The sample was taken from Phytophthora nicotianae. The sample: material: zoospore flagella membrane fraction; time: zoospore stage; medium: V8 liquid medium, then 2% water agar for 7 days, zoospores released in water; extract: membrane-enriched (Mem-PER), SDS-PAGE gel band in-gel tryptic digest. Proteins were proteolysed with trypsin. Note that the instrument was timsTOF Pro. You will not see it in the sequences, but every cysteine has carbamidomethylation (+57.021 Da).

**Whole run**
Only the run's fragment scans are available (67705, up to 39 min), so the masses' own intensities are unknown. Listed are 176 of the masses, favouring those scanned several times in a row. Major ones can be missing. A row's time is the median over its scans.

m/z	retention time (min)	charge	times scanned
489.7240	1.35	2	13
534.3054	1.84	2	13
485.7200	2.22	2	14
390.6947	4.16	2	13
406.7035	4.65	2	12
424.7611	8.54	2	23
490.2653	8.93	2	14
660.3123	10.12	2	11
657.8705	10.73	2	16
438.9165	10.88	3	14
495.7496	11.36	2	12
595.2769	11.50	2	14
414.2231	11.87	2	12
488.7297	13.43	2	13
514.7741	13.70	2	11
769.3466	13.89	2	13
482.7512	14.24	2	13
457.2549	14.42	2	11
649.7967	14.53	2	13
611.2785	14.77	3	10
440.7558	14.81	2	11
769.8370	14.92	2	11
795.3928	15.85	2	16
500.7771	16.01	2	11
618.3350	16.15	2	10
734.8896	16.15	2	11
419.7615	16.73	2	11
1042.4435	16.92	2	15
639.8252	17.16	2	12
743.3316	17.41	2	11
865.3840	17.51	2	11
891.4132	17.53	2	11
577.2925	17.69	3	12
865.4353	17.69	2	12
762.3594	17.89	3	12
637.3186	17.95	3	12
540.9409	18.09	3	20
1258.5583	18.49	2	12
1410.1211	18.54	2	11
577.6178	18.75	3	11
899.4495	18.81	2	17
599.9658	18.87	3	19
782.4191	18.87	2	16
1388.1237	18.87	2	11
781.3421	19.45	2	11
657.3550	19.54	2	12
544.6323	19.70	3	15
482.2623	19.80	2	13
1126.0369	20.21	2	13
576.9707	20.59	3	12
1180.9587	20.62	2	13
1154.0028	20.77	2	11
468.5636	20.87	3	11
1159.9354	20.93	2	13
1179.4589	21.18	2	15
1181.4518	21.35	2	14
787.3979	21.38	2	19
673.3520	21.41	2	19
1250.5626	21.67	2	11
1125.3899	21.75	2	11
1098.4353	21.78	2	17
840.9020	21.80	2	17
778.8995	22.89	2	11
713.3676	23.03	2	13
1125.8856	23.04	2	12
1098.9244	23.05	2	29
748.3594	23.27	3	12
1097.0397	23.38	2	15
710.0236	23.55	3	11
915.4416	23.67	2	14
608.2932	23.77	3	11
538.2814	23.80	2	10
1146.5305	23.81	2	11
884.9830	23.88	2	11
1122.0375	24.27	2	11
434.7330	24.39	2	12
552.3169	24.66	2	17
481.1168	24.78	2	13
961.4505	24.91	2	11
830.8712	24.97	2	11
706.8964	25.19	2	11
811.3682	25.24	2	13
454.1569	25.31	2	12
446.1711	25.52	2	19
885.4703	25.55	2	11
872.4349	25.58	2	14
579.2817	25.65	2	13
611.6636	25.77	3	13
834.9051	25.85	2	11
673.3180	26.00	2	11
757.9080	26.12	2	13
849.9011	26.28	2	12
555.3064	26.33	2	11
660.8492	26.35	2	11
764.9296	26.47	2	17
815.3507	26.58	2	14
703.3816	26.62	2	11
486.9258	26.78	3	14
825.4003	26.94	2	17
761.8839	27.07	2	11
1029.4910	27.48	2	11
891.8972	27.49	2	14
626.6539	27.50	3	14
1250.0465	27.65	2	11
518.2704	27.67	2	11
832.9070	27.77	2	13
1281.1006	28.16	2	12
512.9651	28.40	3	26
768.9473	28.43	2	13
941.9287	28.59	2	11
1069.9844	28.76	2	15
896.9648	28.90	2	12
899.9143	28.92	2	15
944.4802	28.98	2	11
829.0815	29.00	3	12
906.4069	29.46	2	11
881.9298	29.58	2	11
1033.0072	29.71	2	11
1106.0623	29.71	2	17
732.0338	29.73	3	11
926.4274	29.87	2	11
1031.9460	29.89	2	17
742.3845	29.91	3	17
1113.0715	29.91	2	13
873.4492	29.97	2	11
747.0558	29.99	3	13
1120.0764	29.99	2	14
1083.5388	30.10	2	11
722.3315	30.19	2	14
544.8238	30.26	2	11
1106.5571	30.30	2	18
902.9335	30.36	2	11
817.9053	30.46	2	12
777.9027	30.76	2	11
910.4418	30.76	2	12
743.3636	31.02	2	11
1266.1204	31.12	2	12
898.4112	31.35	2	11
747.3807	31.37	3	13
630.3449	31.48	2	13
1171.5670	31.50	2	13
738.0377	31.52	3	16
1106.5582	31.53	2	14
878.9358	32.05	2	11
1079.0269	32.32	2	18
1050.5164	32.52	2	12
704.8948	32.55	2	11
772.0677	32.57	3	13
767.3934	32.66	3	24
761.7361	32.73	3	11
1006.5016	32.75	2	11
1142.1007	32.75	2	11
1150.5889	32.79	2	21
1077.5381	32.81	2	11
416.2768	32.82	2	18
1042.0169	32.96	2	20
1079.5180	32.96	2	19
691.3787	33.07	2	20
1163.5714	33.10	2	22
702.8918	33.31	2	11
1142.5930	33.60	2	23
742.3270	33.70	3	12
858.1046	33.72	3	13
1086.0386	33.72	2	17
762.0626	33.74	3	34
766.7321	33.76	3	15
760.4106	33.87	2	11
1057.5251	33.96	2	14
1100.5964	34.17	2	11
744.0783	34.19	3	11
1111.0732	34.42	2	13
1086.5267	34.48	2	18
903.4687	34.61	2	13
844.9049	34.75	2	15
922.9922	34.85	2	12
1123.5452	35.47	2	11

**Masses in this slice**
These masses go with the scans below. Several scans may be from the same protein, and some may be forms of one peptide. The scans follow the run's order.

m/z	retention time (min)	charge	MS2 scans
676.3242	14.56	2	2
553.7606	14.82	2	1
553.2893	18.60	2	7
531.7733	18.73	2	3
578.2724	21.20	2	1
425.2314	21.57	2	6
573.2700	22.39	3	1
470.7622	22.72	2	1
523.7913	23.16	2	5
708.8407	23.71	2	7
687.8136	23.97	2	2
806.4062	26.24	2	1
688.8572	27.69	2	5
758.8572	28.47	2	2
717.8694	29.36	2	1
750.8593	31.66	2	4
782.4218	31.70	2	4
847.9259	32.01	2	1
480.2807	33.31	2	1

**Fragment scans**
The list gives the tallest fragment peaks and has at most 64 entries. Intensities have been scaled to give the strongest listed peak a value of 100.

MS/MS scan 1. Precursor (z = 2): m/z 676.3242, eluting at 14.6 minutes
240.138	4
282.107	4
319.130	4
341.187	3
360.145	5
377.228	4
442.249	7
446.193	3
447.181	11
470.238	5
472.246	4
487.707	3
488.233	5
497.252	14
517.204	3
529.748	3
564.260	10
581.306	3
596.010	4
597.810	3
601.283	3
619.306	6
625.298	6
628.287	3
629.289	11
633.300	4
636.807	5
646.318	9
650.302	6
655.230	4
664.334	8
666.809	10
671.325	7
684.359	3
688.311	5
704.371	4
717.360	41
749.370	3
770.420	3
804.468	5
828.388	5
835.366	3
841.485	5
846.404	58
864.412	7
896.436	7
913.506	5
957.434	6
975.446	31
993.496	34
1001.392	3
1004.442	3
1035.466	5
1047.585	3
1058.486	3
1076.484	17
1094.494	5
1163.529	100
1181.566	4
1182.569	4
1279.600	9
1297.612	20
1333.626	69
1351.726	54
What each peak is: none
Leading candidate: no confident match

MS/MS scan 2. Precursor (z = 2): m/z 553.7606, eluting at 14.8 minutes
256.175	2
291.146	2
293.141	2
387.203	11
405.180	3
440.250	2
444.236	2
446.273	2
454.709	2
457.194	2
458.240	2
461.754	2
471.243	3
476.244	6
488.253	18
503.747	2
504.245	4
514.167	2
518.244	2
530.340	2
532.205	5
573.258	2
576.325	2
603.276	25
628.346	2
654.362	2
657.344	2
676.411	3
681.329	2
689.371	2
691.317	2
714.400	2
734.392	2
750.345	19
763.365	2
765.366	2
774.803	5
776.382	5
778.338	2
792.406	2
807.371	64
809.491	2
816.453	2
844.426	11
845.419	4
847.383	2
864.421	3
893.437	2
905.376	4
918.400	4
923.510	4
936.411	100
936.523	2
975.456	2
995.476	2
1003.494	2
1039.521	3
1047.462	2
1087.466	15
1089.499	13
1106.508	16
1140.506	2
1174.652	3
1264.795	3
What each peak is: 293.141 = y(5)-18^2, 387.203 = y(3), 488.253 = y(4), 504.245 = b(5), 518.244 = y(9)^2, 603.276 = y(5), 750.345 = y(6), 807.371 = y(7), 918.400 = y(8)-18, 936.411 = y(8)
Leading candidate: AVEGFDTPDR (prob. 0.99)

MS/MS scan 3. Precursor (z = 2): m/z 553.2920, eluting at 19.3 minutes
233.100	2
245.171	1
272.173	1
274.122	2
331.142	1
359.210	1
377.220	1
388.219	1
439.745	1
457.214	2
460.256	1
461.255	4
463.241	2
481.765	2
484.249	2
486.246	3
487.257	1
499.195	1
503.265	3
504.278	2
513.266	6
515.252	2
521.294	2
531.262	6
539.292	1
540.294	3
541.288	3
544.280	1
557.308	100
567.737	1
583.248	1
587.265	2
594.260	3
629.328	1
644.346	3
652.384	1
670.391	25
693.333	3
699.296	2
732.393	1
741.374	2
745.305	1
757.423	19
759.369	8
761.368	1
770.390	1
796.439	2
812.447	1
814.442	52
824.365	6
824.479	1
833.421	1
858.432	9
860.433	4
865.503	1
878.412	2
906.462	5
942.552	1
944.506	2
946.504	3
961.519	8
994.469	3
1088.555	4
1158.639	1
What each peak is: 272.173 = y(2), 274.122 = b(3)-18, 331.142 = b(4)-18, 460.256 = y(4), 531.262 = b(6)-18, 539.292 = y(5)-18, 544.280 = prec-18^2, 557.308 = y(5), 652.384 = y(6)-18, 670.391 = y(6), 757.423 = y(7), 796.439 = y(8)-18, 814.442 = y(8), 961.519 = y(9)
Leading candidate: GSFGSLPSTPR (prob. 0.99)

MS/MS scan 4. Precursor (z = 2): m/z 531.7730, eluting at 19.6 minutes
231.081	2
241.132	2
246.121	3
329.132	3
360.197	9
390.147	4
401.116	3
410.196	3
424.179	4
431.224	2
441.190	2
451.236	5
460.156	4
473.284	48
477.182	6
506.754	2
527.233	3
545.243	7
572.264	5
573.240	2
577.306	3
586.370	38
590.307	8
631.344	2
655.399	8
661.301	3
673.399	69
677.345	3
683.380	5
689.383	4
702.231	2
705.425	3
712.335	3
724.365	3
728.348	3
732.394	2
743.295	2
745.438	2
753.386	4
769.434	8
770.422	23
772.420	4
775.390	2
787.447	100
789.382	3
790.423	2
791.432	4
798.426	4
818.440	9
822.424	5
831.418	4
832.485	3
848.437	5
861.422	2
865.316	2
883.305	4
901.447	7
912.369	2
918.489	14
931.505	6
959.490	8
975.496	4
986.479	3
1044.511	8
What each peak is: 360.197 = y(3), 390.147 = b(4), 451.236 = y(8)-17^2, 460.156 = b(5)-17, 473.284 = y(4), 477.182 = b(5), 573.240 = b(6)-17, 586.370 = y(5), 655.399 = y(6)-18, 673.399 = y(6), 769.434 = y(7)-18, 770.422 = y(7)-17, 787.447 = y(7), 901.447 = y(8)-17, 918.489 = y(8), 975.496 = y(9)
Leading candidate: SGMNSLLNAR (prob. 0.99)

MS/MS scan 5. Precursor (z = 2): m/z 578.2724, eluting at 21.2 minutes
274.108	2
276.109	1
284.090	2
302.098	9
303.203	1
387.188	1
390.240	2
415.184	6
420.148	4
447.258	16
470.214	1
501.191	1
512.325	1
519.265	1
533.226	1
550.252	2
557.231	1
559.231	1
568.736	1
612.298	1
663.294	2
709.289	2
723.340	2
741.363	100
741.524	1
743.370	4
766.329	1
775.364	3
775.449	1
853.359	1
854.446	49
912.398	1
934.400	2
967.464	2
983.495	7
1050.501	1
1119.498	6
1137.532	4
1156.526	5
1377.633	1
What each peak is: 274.108 = a(3), 284.090 = b(3)-18, 302.098 = b(3), 303.203 = y(3), 387.188 = a(4), 390.240 = y(4), 415.184 = b(4), 447.258 = y(5), 709.289 = b(6), 741.363 = y(7), 854.446 = y(8), 934.400 = b(9)-18, 983.495 = y(9)
Leading candidate: DGELYMGSVGK (prob. 0.99)

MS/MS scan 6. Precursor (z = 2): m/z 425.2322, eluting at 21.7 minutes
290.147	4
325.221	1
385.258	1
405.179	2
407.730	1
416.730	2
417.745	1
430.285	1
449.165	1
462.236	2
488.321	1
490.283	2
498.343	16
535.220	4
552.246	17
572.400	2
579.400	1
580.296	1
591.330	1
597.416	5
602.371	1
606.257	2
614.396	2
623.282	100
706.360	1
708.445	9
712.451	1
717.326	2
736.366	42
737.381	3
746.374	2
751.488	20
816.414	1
What each peak is: 290.147 = y(2), 405.179 = y(3), 535.220 = y(4)-17, 552.246 = y(4), 606.257 = y(5)-17, 623.282 = y(5), 736.366 = y(6)
Leading candidate: LLAFDDR (prob. 0.95)

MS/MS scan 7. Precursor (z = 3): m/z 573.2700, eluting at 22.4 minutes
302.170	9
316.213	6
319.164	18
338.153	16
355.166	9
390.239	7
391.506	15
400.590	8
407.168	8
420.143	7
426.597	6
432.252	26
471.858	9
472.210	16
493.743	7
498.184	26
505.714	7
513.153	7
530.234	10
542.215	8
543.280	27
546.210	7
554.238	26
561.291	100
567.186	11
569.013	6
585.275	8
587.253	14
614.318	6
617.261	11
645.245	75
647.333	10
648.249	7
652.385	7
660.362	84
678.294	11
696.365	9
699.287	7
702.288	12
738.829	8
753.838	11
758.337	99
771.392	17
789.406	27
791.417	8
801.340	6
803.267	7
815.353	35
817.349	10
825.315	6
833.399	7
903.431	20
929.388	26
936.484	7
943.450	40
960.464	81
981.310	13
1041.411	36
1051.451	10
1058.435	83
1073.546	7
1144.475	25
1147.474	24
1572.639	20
What each peak is: 319.164 = y(3), 432.252 = y(4), 498.184 = b(4), 543.280 = y(5)-18, 561.291 = y(5), 645.245 = b(5), 660.362 = y(6), 758.337 = b(6), 771.392 = y(7)-18, 789.406 = y(7), 815.353 = b(7), 903.431 = y(8), 929.388 = b(8), 943.450 = y(9)-17, 960.464 = y(9), 1041.411 = b(9)-17, 1058.435 = b(9), 1073.546 = y(10)
Leading candidate: AHECFIGNEVELN(deam)GK (prob. 0.95)

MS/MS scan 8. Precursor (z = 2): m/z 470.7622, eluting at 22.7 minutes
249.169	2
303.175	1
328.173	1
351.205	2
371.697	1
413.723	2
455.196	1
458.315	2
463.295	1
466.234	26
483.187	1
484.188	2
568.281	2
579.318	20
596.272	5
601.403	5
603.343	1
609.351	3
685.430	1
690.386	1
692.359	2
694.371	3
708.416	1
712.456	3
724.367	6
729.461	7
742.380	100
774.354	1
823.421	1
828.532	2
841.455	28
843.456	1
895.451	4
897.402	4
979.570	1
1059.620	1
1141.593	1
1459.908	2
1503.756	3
What each peak is: 351.205 = y(3), 371.697 = y(6)^2, 466.234 = y(4), 579.318 = y(5), 742.380 = y(6), 841.455 = y(7)
Leading candidate: VVYIN(deam)GFK (prob. 0.99)

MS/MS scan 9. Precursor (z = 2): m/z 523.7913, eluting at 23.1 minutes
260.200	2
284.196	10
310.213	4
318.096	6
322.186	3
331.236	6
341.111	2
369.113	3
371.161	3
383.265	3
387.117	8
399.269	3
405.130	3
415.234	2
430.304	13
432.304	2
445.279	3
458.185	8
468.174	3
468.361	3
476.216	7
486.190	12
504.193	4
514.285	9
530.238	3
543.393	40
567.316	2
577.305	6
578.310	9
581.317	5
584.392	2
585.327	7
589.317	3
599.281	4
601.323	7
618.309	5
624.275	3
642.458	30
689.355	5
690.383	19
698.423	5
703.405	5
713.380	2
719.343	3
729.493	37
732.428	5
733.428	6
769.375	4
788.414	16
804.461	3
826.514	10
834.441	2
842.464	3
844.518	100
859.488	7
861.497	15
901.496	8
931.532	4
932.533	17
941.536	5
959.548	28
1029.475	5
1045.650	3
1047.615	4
What each peak is: 260.200 = y(2), 318.096 = b(3), 331.236 = y(3), 383.265 = internal VIVA, 387.117 = b(4)-18, 405.130 = b(4), 430.304 = y(4), 486.190 = b(5)-18, 504.193 = b(5), 543.393 = y(5), 599.281 = b(6)-18, 642.458 = y(6), 729.493 = y(7), 769.375 = b(8)-18, 826.514 = y(8)-18, 844.518 = y(8), 941.536 = y(9)-18, 959.548 = y(9)
Leading candidate: SDDSVIVAIK (prob. 0.99)

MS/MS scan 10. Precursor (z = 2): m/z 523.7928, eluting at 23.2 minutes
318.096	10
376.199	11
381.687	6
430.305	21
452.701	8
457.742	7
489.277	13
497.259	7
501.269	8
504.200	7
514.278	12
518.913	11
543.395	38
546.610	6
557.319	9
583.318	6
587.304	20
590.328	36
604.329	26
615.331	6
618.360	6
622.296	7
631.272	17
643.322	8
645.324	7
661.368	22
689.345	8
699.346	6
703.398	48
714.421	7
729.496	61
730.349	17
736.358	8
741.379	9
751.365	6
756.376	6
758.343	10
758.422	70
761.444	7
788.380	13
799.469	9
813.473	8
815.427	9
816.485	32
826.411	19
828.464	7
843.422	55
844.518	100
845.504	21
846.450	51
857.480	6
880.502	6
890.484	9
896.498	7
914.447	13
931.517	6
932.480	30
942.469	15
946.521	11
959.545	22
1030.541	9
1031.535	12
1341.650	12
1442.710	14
The same precursor as scan 9 and at about the same time. Shared peaks include that scan's b(3), b(5), y(4), y(5), y(7), y(8) and y(9).
What each peak is: 318.096 = b(3), 430.305 = y(4), 504.200 = b(5), 543.395 = y(5), 729.496 = y(7), 844.518 = y(8), 959.545 = y(9)
Leading candidate: SDDSVIVAIK (prob. 0.99)

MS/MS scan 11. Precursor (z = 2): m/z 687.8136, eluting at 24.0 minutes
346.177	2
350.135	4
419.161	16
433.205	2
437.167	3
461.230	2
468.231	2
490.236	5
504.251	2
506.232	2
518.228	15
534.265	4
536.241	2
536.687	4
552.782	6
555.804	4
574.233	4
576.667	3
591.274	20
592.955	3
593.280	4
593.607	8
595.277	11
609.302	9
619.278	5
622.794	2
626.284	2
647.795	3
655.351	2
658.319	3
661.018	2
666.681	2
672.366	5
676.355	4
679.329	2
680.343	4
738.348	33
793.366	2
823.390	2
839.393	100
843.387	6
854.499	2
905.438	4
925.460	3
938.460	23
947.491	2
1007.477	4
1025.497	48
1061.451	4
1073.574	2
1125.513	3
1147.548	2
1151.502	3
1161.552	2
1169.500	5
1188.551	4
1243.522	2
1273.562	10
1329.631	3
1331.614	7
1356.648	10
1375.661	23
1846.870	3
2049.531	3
What each peak is: 350.135 = b(3), 419.161 = b(4)-18, 437.167 = b(4), 504.251 = y(9)-18^2, 518.228 = b(5)-18, 536.241 = b(5), 591.274 = y(5), 619.278 = b(6)-18, 738.348 = y(6), 839.393 = y(7), 938.460 = y(8), 1007.477 = y(9)-18, 1025.497 = y(9), 1188.551 = y(10)
Leading candidate: DAYSVTFGEETR (prob. 0.99)

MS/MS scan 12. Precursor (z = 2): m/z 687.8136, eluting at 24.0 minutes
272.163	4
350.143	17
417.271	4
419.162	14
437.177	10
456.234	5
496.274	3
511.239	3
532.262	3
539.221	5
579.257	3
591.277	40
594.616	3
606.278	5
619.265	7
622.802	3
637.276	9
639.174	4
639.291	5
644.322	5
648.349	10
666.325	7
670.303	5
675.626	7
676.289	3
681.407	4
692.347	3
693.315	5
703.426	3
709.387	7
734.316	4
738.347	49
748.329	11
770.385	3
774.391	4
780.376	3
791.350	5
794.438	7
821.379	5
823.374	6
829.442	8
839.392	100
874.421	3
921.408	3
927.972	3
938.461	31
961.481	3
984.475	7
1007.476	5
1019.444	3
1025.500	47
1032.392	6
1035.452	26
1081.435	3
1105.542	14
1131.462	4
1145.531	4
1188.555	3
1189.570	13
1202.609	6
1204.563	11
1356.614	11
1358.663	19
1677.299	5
Same precursor as scan 11 and at about the same time. Recurring here: that scan's y(5), y(6), y(7), y(8), y(9) and y(10).
What each peak is: 419.162 = b(4)-18, 591.277 = y(5), 619.265 = b(6)-18, 637.276 = b(6), 738.347 = y(6), 821.379 = y(7)-18, 823.374 = b(8)-18, 839.392 = y(7), 938.461 = y(8), 1007.476 = y(9)-18, 1025.500 = y(9), 1081.435 = b(10)-18, 1188.555 = y(10)
Leading candidate: DAYSVTFGEETR (prob. 0.99)

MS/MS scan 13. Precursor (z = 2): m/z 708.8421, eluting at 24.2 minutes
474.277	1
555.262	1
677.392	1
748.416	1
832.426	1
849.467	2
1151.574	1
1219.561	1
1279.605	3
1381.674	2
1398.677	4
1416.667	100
What each peak is: 748.416 = y(7), 832.426 = y(8)-17, 849.467 = y(8), 1279.605 = y(11), 1416.667 = prec
Leading candidate: HEDWTANFAAVR (prob. 0.90)

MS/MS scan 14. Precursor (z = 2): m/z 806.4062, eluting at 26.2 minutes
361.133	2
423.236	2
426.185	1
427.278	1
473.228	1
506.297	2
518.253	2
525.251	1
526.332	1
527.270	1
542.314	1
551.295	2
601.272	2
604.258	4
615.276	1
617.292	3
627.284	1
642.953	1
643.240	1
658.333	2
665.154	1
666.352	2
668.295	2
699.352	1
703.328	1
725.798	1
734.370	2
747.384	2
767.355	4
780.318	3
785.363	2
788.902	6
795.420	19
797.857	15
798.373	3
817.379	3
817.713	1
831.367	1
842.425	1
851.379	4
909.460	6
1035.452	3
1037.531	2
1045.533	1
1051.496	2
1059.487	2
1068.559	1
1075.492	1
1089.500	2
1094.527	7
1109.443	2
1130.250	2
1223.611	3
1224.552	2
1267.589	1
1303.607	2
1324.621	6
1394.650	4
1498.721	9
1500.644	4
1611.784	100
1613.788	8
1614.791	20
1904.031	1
What each peak is: 423.236 = y(3), 518.253 = b(5), 551.295 = y(4), 703.328 = b(7), 795.420 = y(6), 817.379 = b(8), 909.460 = y(7), 1037.531 = y(8), 1094.527 = y(9), 1324.621 = y(11), 1394.650 = y(12)-17, 1498.721 = y(13), 1611.784 = prec
Leading candidate: ISSTEGQNPFQFTR (prob. 0.90)

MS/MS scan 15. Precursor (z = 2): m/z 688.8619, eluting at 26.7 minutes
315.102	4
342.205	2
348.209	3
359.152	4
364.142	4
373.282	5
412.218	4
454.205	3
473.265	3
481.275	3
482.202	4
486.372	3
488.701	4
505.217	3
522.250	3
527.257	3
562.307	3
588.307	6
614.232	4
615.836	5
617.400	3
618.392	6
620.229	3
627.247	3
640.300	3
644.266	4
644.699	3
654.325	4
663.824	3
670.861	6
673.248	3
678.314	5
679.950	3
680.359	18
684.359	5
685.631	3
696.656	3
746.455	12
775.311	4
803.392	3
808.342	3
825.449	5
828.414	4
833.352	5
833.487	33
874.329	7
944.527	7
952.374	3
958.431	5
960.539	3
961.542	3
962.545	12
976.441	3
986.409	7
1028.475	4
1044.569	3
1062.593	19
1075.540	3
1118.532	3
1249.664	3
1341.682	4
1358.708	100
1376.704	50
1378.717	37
What each peak is: 373.282 = y(3), 481.275 = y(8)^2, 486.372 = y(4), 615.836 = y(11)-18^2, 617.400 = y(5), 680.359 = prec-17^2, 746.455 = y(6), 833.487 = y(7), 874.329 = b(8)-17, 944.527 = y(8)-17, 961.542 = y(8), 1044.569 = y(9)-18, 1062.593 = y(9)
Leading candidate: QGETQSEMLLLK (prob. 0.99)

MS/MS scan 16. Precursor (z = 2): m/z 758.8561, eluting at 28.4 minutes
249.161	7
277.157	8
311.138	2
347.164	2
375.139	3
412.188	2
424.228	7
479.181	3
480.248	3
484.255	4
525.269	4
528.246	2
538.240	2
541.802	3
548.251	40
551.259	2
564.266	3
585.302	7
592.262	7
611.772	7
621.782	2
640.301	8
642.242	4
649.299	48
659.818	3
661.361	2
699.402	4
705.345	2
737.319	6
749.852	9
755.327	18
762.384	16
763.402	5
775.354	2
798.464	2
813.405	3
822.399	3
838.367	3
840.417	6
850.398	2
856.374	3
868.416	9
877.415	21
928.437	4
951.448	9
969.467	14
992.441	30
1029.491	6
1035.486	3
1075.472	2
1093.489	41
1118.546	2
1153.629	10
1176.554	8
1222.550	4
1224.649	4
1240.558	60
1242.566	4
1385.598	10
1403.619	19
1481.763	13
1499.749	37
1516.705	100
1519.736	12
What each peak is: 249.161 = a(2), 277.157 = b(2), 311.138 = internal YF, 412.188 = internal YFT, 424.228 = b(3), 479.181 = internal FTDD, 484.255 = y(4)-64, 525.269 = b(4), 538.240 = y(9)-18^2, 548.251 = y(4), 585.302 = y(5)-64, 611.772 = y(10)-18^2, 640.301 = b(5), 649.299 = y(5), 737.319 = b(6)-18, 749.852 = prec-18^2, 755.327 = b(6), 762.384 = y(6), 840.417 = a(7), 850.398 = b(7)-18, 868.416 = b(7), 877.415 = y(7), 928.437 = y(8)-64, 951.448 = b(8)-18, 969.467 = b(8), 992.441 = y(8), 1029.491 = y(9)-64, 1075.472 = y(9)-18, 1093.489 = y(9), 1176.554 = y(10)-64, 1222.550 = y(10)-18, 1240.558 = y(10), 1385.598 = y(11)-18, 1403.619 = y(11), 1516.705 = prec
Leading candidate: IYFTDDITPEM(ox)R (prob. 0.99)

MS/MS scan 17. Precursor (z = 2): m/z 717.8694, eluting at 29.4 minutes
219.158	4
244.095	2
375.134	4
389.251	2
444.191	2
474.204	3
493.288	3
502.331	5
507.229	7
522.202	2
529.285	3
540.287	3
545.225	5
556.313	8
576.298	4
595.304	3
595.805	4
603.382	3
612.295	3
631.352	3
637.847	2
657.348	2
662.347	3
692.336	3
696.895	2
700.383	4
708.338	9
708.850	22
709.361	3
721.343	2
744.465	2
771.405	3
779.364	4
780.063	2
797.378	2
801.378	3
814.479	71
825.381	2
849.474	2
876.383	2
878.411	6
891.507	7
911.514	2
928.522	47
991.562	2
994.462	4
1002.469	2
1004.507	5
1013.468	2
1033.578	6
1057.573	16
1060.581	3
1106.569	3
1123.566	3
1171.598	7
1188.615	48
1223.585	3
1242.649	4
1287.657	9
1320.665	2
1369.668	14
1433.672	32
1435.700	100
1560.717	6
What each peak is: 244.095 = internal EN, 375.134 = internal MEN, 389.251 = y(3), 474.204 = internal VMEN, 502.331 = y(4), 507.229 = b(4), 529.285 = y(9)^2, 603.382 = y(5), 709.361 = prec-17^2, 814.479 = y(7), 928.522 = y(8), 1057.573 = y(9), 1188.615 = y(10), 1287.657 = y(11)
Leading candidate: FVMENPNTLITR (prob. 0.90)

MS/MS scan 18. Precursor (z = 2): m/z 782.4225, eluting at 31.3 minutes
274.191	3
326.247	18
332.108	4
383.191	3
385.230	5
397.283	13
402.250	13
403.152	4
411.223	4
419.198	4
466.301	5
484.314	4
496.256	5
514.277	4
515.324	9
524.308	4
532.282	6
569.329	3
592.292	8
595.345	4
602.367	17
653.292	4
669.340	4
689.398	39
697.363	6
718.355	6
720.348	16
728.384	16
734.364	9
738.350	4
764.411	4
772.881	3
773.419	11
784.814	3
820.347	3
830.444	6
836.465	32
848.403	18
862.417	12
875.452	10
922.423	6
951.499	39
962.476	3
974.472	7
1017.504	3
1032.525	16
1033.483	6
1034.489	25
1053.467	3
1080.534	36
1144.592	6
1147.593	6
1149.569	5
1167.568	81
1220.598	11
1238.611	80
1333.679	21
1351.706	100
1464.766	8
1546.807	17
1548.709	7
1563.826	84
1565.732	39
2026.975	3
What each peak is: 274.191 = y(2), 326.247 = b(3), 332.108 = internal SED, 397.283 = b(4), 402.250 = y(3), 466.301 = b(5)-18, 484.314 = b(5), 515.324 = y(4), 595.345 = b(6)-18, 602.367 = y(5), 689.398 = y(6), 728.384 = b(7), 773.419 = prec-18^2, 836.465 = y(7), 875.452 = b(8), 951.499 = y(8), 962.476 = b(9), 1080.534 = y(9), 1144.592 = b(11)-18, 1149.569 = y(10)-18, 1167.568 = y(10), 1220.598 = y(11)-18, 1238.611 = y(11), 1333.679 = y(12)-18, 1351.706 = y(12), 1464.766 = y(13)
Leading candidate: VIIASEDFSSIQVR (prob. 0.99)
Probably mixed in: MSLSLWQQGTCVR (2+, m/z 783.39): 419.198 = b(4), 532.282 = b(5), 592.292 = y(5), 720.348 = y(6), 848.403 = y(7), 1034.489 = y(8)

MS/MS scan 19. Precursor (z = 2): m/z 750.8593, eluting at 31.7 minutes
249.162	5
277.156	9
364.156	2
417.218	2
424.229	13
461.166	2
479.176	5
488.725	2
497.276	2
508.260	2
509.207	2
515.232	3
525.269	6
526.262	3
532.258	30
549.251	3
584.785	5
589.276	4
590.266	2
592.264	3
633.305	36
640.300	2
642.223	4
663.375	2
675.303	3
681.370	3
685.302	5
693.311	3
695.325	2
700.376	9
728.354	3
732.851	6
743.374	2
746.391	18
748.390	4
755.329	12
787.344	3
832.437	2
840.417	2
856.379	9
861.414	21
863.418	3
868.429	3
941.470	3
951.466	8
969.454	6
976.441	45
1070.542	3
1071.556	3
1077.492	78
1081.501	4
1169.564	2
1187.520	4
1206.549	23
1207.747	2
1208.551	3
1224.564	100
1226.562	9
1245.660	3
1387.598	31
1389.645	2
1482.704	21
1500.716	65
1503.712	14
Compared with scan 16, the neutral mass is about 15.99 Da lighter. Recurring here: that scan's b(2), b(3), b(4), b(5), b(6) and b(8). Moved by the same mass: scan 16's y(4) to 532.258, y(5) to 633.305, y(6) to 746.391, y(7) to 861.414, y(8) to 976.441.
What each peak is: 249.162 = a(2), 277.156 = b(2), 424.229 = b(3), 479.176 = internal FTDD, 488.725 = y(8)^2, 497.276 = a(4), 515.232 = y(4)-17, 525.269 = b(4), 532.258 = y(4), 633.305 = y(5), 640.300 = b(5), 685.302 = y(11)-18^2, 746.391 = y(6), 755.329 = b(6), 861.414 = y(7), 941.470 = a(8), 969.454 = b(8), 976.441 = y(8), 1077.492 = y(9), 1206.549 = y(10)-18, 1224.564 = y(10), 1500.716 = prec
Leading candidate: IYFTDDITPEMR (prob. 0.99)

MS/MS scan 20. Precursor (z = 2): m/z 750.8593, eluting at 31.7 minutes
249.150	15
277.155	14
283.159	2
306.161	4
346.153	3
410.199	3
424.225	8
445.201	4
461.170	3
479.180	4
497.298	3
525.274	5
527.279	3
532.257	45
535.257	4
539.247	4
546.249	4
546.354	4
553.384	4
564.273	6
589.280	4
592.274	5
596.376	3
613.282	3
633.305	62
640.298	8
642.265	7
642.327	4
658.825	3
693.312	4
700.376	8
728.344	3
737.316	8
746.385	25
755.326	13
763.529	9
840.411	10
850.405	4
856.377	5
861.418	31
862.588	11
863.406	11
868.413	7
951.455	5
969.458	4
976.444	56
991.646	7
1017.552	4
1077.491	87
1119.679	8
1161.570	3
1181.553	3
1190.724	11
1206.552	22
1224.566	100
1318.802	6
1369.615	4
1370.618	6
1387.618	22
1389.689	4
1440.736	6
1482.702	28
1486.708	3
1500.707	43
Same precursor as scan 19 and at about the same time. Recurring here: scan 19's b(8), y(4), y(5), y(6), y(7), y(8), y(9) and y(10).
What each peak is: 277.155 = b(2), 306.161 = y(2), 424.225 = b(3), 479.180 = internal FTDD, 525.274 = b(4), 532.257 = y(4), 539.247 = y(9)^2, 633.305 = y(5), 640.298 = b(5), 737.316 = b(6)-18, 746.385 = y(6), 755.326 = b(6), 840.411 = a(7), 850.405 = b(7)-18, 861.418 = y(7), 868.413 = b(7), 951.455 = b(8)-18, 969.458 = b(8), 976.444 = y(8), 1077.491 = y(9), 1206.552 = y(10)-18, 1224.566 = y(10), 1369.615 = y(11)-18, 1370.618 = y(11)-18+i, 1387.618 = y(11), 1500.707 = prec
Leading candidate: IYFTDDITPEMR (prob. 0.99)

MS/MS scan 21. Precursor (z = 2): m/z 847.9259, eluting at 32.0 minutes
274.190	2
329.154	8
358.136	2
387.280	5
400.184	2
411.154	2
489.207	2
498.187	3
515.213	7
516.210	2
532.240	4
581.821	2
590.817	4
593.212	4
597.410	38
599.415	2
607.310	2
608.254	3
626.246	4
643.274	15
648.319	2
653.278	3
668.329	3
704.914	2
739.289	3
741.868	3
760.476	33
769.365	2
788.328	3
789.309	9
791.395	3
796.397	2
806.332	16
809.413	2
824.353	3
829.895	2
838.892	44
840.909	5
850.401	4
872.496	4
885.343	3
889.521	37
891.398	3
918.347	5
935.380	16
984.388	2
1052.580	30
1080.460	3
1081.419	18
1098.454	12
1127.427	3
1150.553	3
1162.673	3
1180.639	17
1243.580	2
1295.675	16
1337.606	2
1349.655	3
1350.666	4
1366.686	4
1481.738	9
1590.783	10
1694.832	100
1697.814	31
What each peak is: 274.190 = y(2), 329.154 = b(3), 387.280 = y(3), 400.184 = b(4), 498.187 = b(5)-17, 515.213 = b(5), 581.821 = y(9)-18^2, 590.817 = y(9)^2, 597.410 = y(5), 626.246 = b(6)-17, 643.274 = b(6), 760.476 = y(6), 788.328 = b(7)-18, 789.309 = b(7)-17, 806.332 = b(7), 872.496 = y(7)-17, 889.521 = y(7), 918.347 = b(8)-17, 935.380 = b(8), 1052.580 = y(8), 1081.419 = b(9)-17, 1098.454 = b(9), 1180.639 = y(9), 1295.675 = y(10), 1349.655 = y(11)-17, 1350.666 = y(11)-17+i, 1366.686 = y(11), 1481.738 = y(12)
Leading candidate: NVDADQYEYPLLVR (prob. 0.99)

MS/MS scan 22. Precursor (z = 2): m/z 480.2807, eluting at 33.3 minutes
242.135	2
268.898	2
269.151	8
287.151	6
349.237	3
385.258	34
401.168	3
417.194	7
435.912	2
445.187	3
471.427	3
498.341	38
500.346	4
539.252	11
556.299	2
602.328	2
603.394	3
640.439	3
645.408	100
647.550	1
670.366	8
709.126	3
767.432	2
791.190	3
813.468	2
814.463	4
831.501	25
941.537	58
What each peak is: 287.151 = a(2), 385.258 = y(3), 445.187 = b(3)-17, 498.341 = y(4), 645.408 = y(5), 670.366 = b(5)-18, 767.432 = b(6)-18, 814.463 = y(6)-17, 831.501 = y(6)
Leading candidate: QWFILPR (prob. 0.90)

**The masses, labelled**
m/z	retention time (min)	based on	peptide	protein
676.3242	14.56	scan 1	unknown	-
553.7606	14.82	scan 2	AVEGFDTPDR	Serine protease (A0A0W8BW51)
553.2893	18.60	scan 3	GSFGSLPSTPR	Phosphatidylinositol 4-phosphate 5-kinase its3 (A0A0W8CD02)
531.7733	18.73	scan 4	SGMNSLLNAR	Cyclic nucleotide-binding domain-containing protein (W2JNG9)
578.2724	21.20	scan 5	DGELYMGSVGK	Soluble calcium-activated nucleotidase 1 (W2KVC1)
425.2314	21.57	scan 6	LLAFDDR	Soluble calcium-activated nucleotidase 1 (W2KVC1)
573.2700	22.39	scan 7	AHECFIGNEVELN(deam)GK	Crt 1 (W2JHA0)
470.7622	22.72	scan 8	VVYIN(deam)GFK	Cyclic nucleotide-binding domain-containing protein (W2JNG9)
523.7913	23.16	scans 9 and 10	SDDSVIVAIK	Soluble calcium-activated nucleotidase 1 (W2KVC1)
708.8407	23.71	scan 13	HEDWTANFAAVR	Soluble calcium-activated nucleotidase 1 (W2KVC1)
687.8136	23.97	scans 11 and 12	DAYSVTFGEETR	Soluble calcium-activated nucleotidase 1 (W2KVC1)
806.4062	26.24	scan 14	ISSTEGQNPFQFTR	Serine protease (A0A0W8BW51)
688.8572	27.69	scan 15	QGETQSEMLLLK	Cyclic nucleotide-binding domain-containing protein (W2JNG9)
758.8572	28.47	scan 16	IYFTDDITPEM(ox)R	Crt 1 (W2JHA0)
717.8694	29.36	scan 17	FVMENPNTLITR	Phosphatidylinositol 4-phosphate 5-kinase its3 (A0A0W8CD02)
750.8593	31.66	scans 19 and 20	IYFTDDITPEMR	Crt 1 (W2JHA0)
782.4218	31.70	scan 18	VIIASEDFSSIQVR	Soluble calcium-activated nucleotidase 1 (W2KVC1)
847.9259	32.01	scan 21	NVDADQYEYPLLVR	Cyclic nucleotide-binding domain-containing protein (W2JNG9)
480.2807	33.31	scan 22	QWFILPR	Soluble calcium-activated nucleotidase 1 (W2KVC1)

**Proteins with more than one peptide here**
- Scans 2 and 14: 2 peptides of Serine protease (AM587_10015658, A0A0W8BW51). These scans cover residues 145-154 and 659-672 of its 694 residues.
- Scans 3 and 17: 2 peptides of Phosphatidylinositol 4-phosphate 5-kinase its3 (AM587_10007705, A0A0W8CD02). These scans cover residues 264-275 and 509-519 of its 650 residues.
- Scans 4, 8, 15 and 21: 4 peptides of Cyclic nucleotide-binding domain-containing protein (AM587_10001915, W2JNG9). These scans cover residues 43-54, 167-176, 197-204 and 213-226 of its 407 residues.
- Scans 5, 6, 9, 10, 11, 12, 13, 18 and 22: 7 peptides of Soluble calcium-activated nucleotidase 1 (L917_11914, W2KVC1). These scans cover residues 181-192, 216-222, 269-279, 307-318, 342-348, 368-381 and 401-410 of its 456 residues.
- Scans 7, 16, 19 and 20: 2 peptides of Crt 1 (AM587_10017487, W2JHA0). These scans cover residues 65-76 and 243-257 of its 429 residues.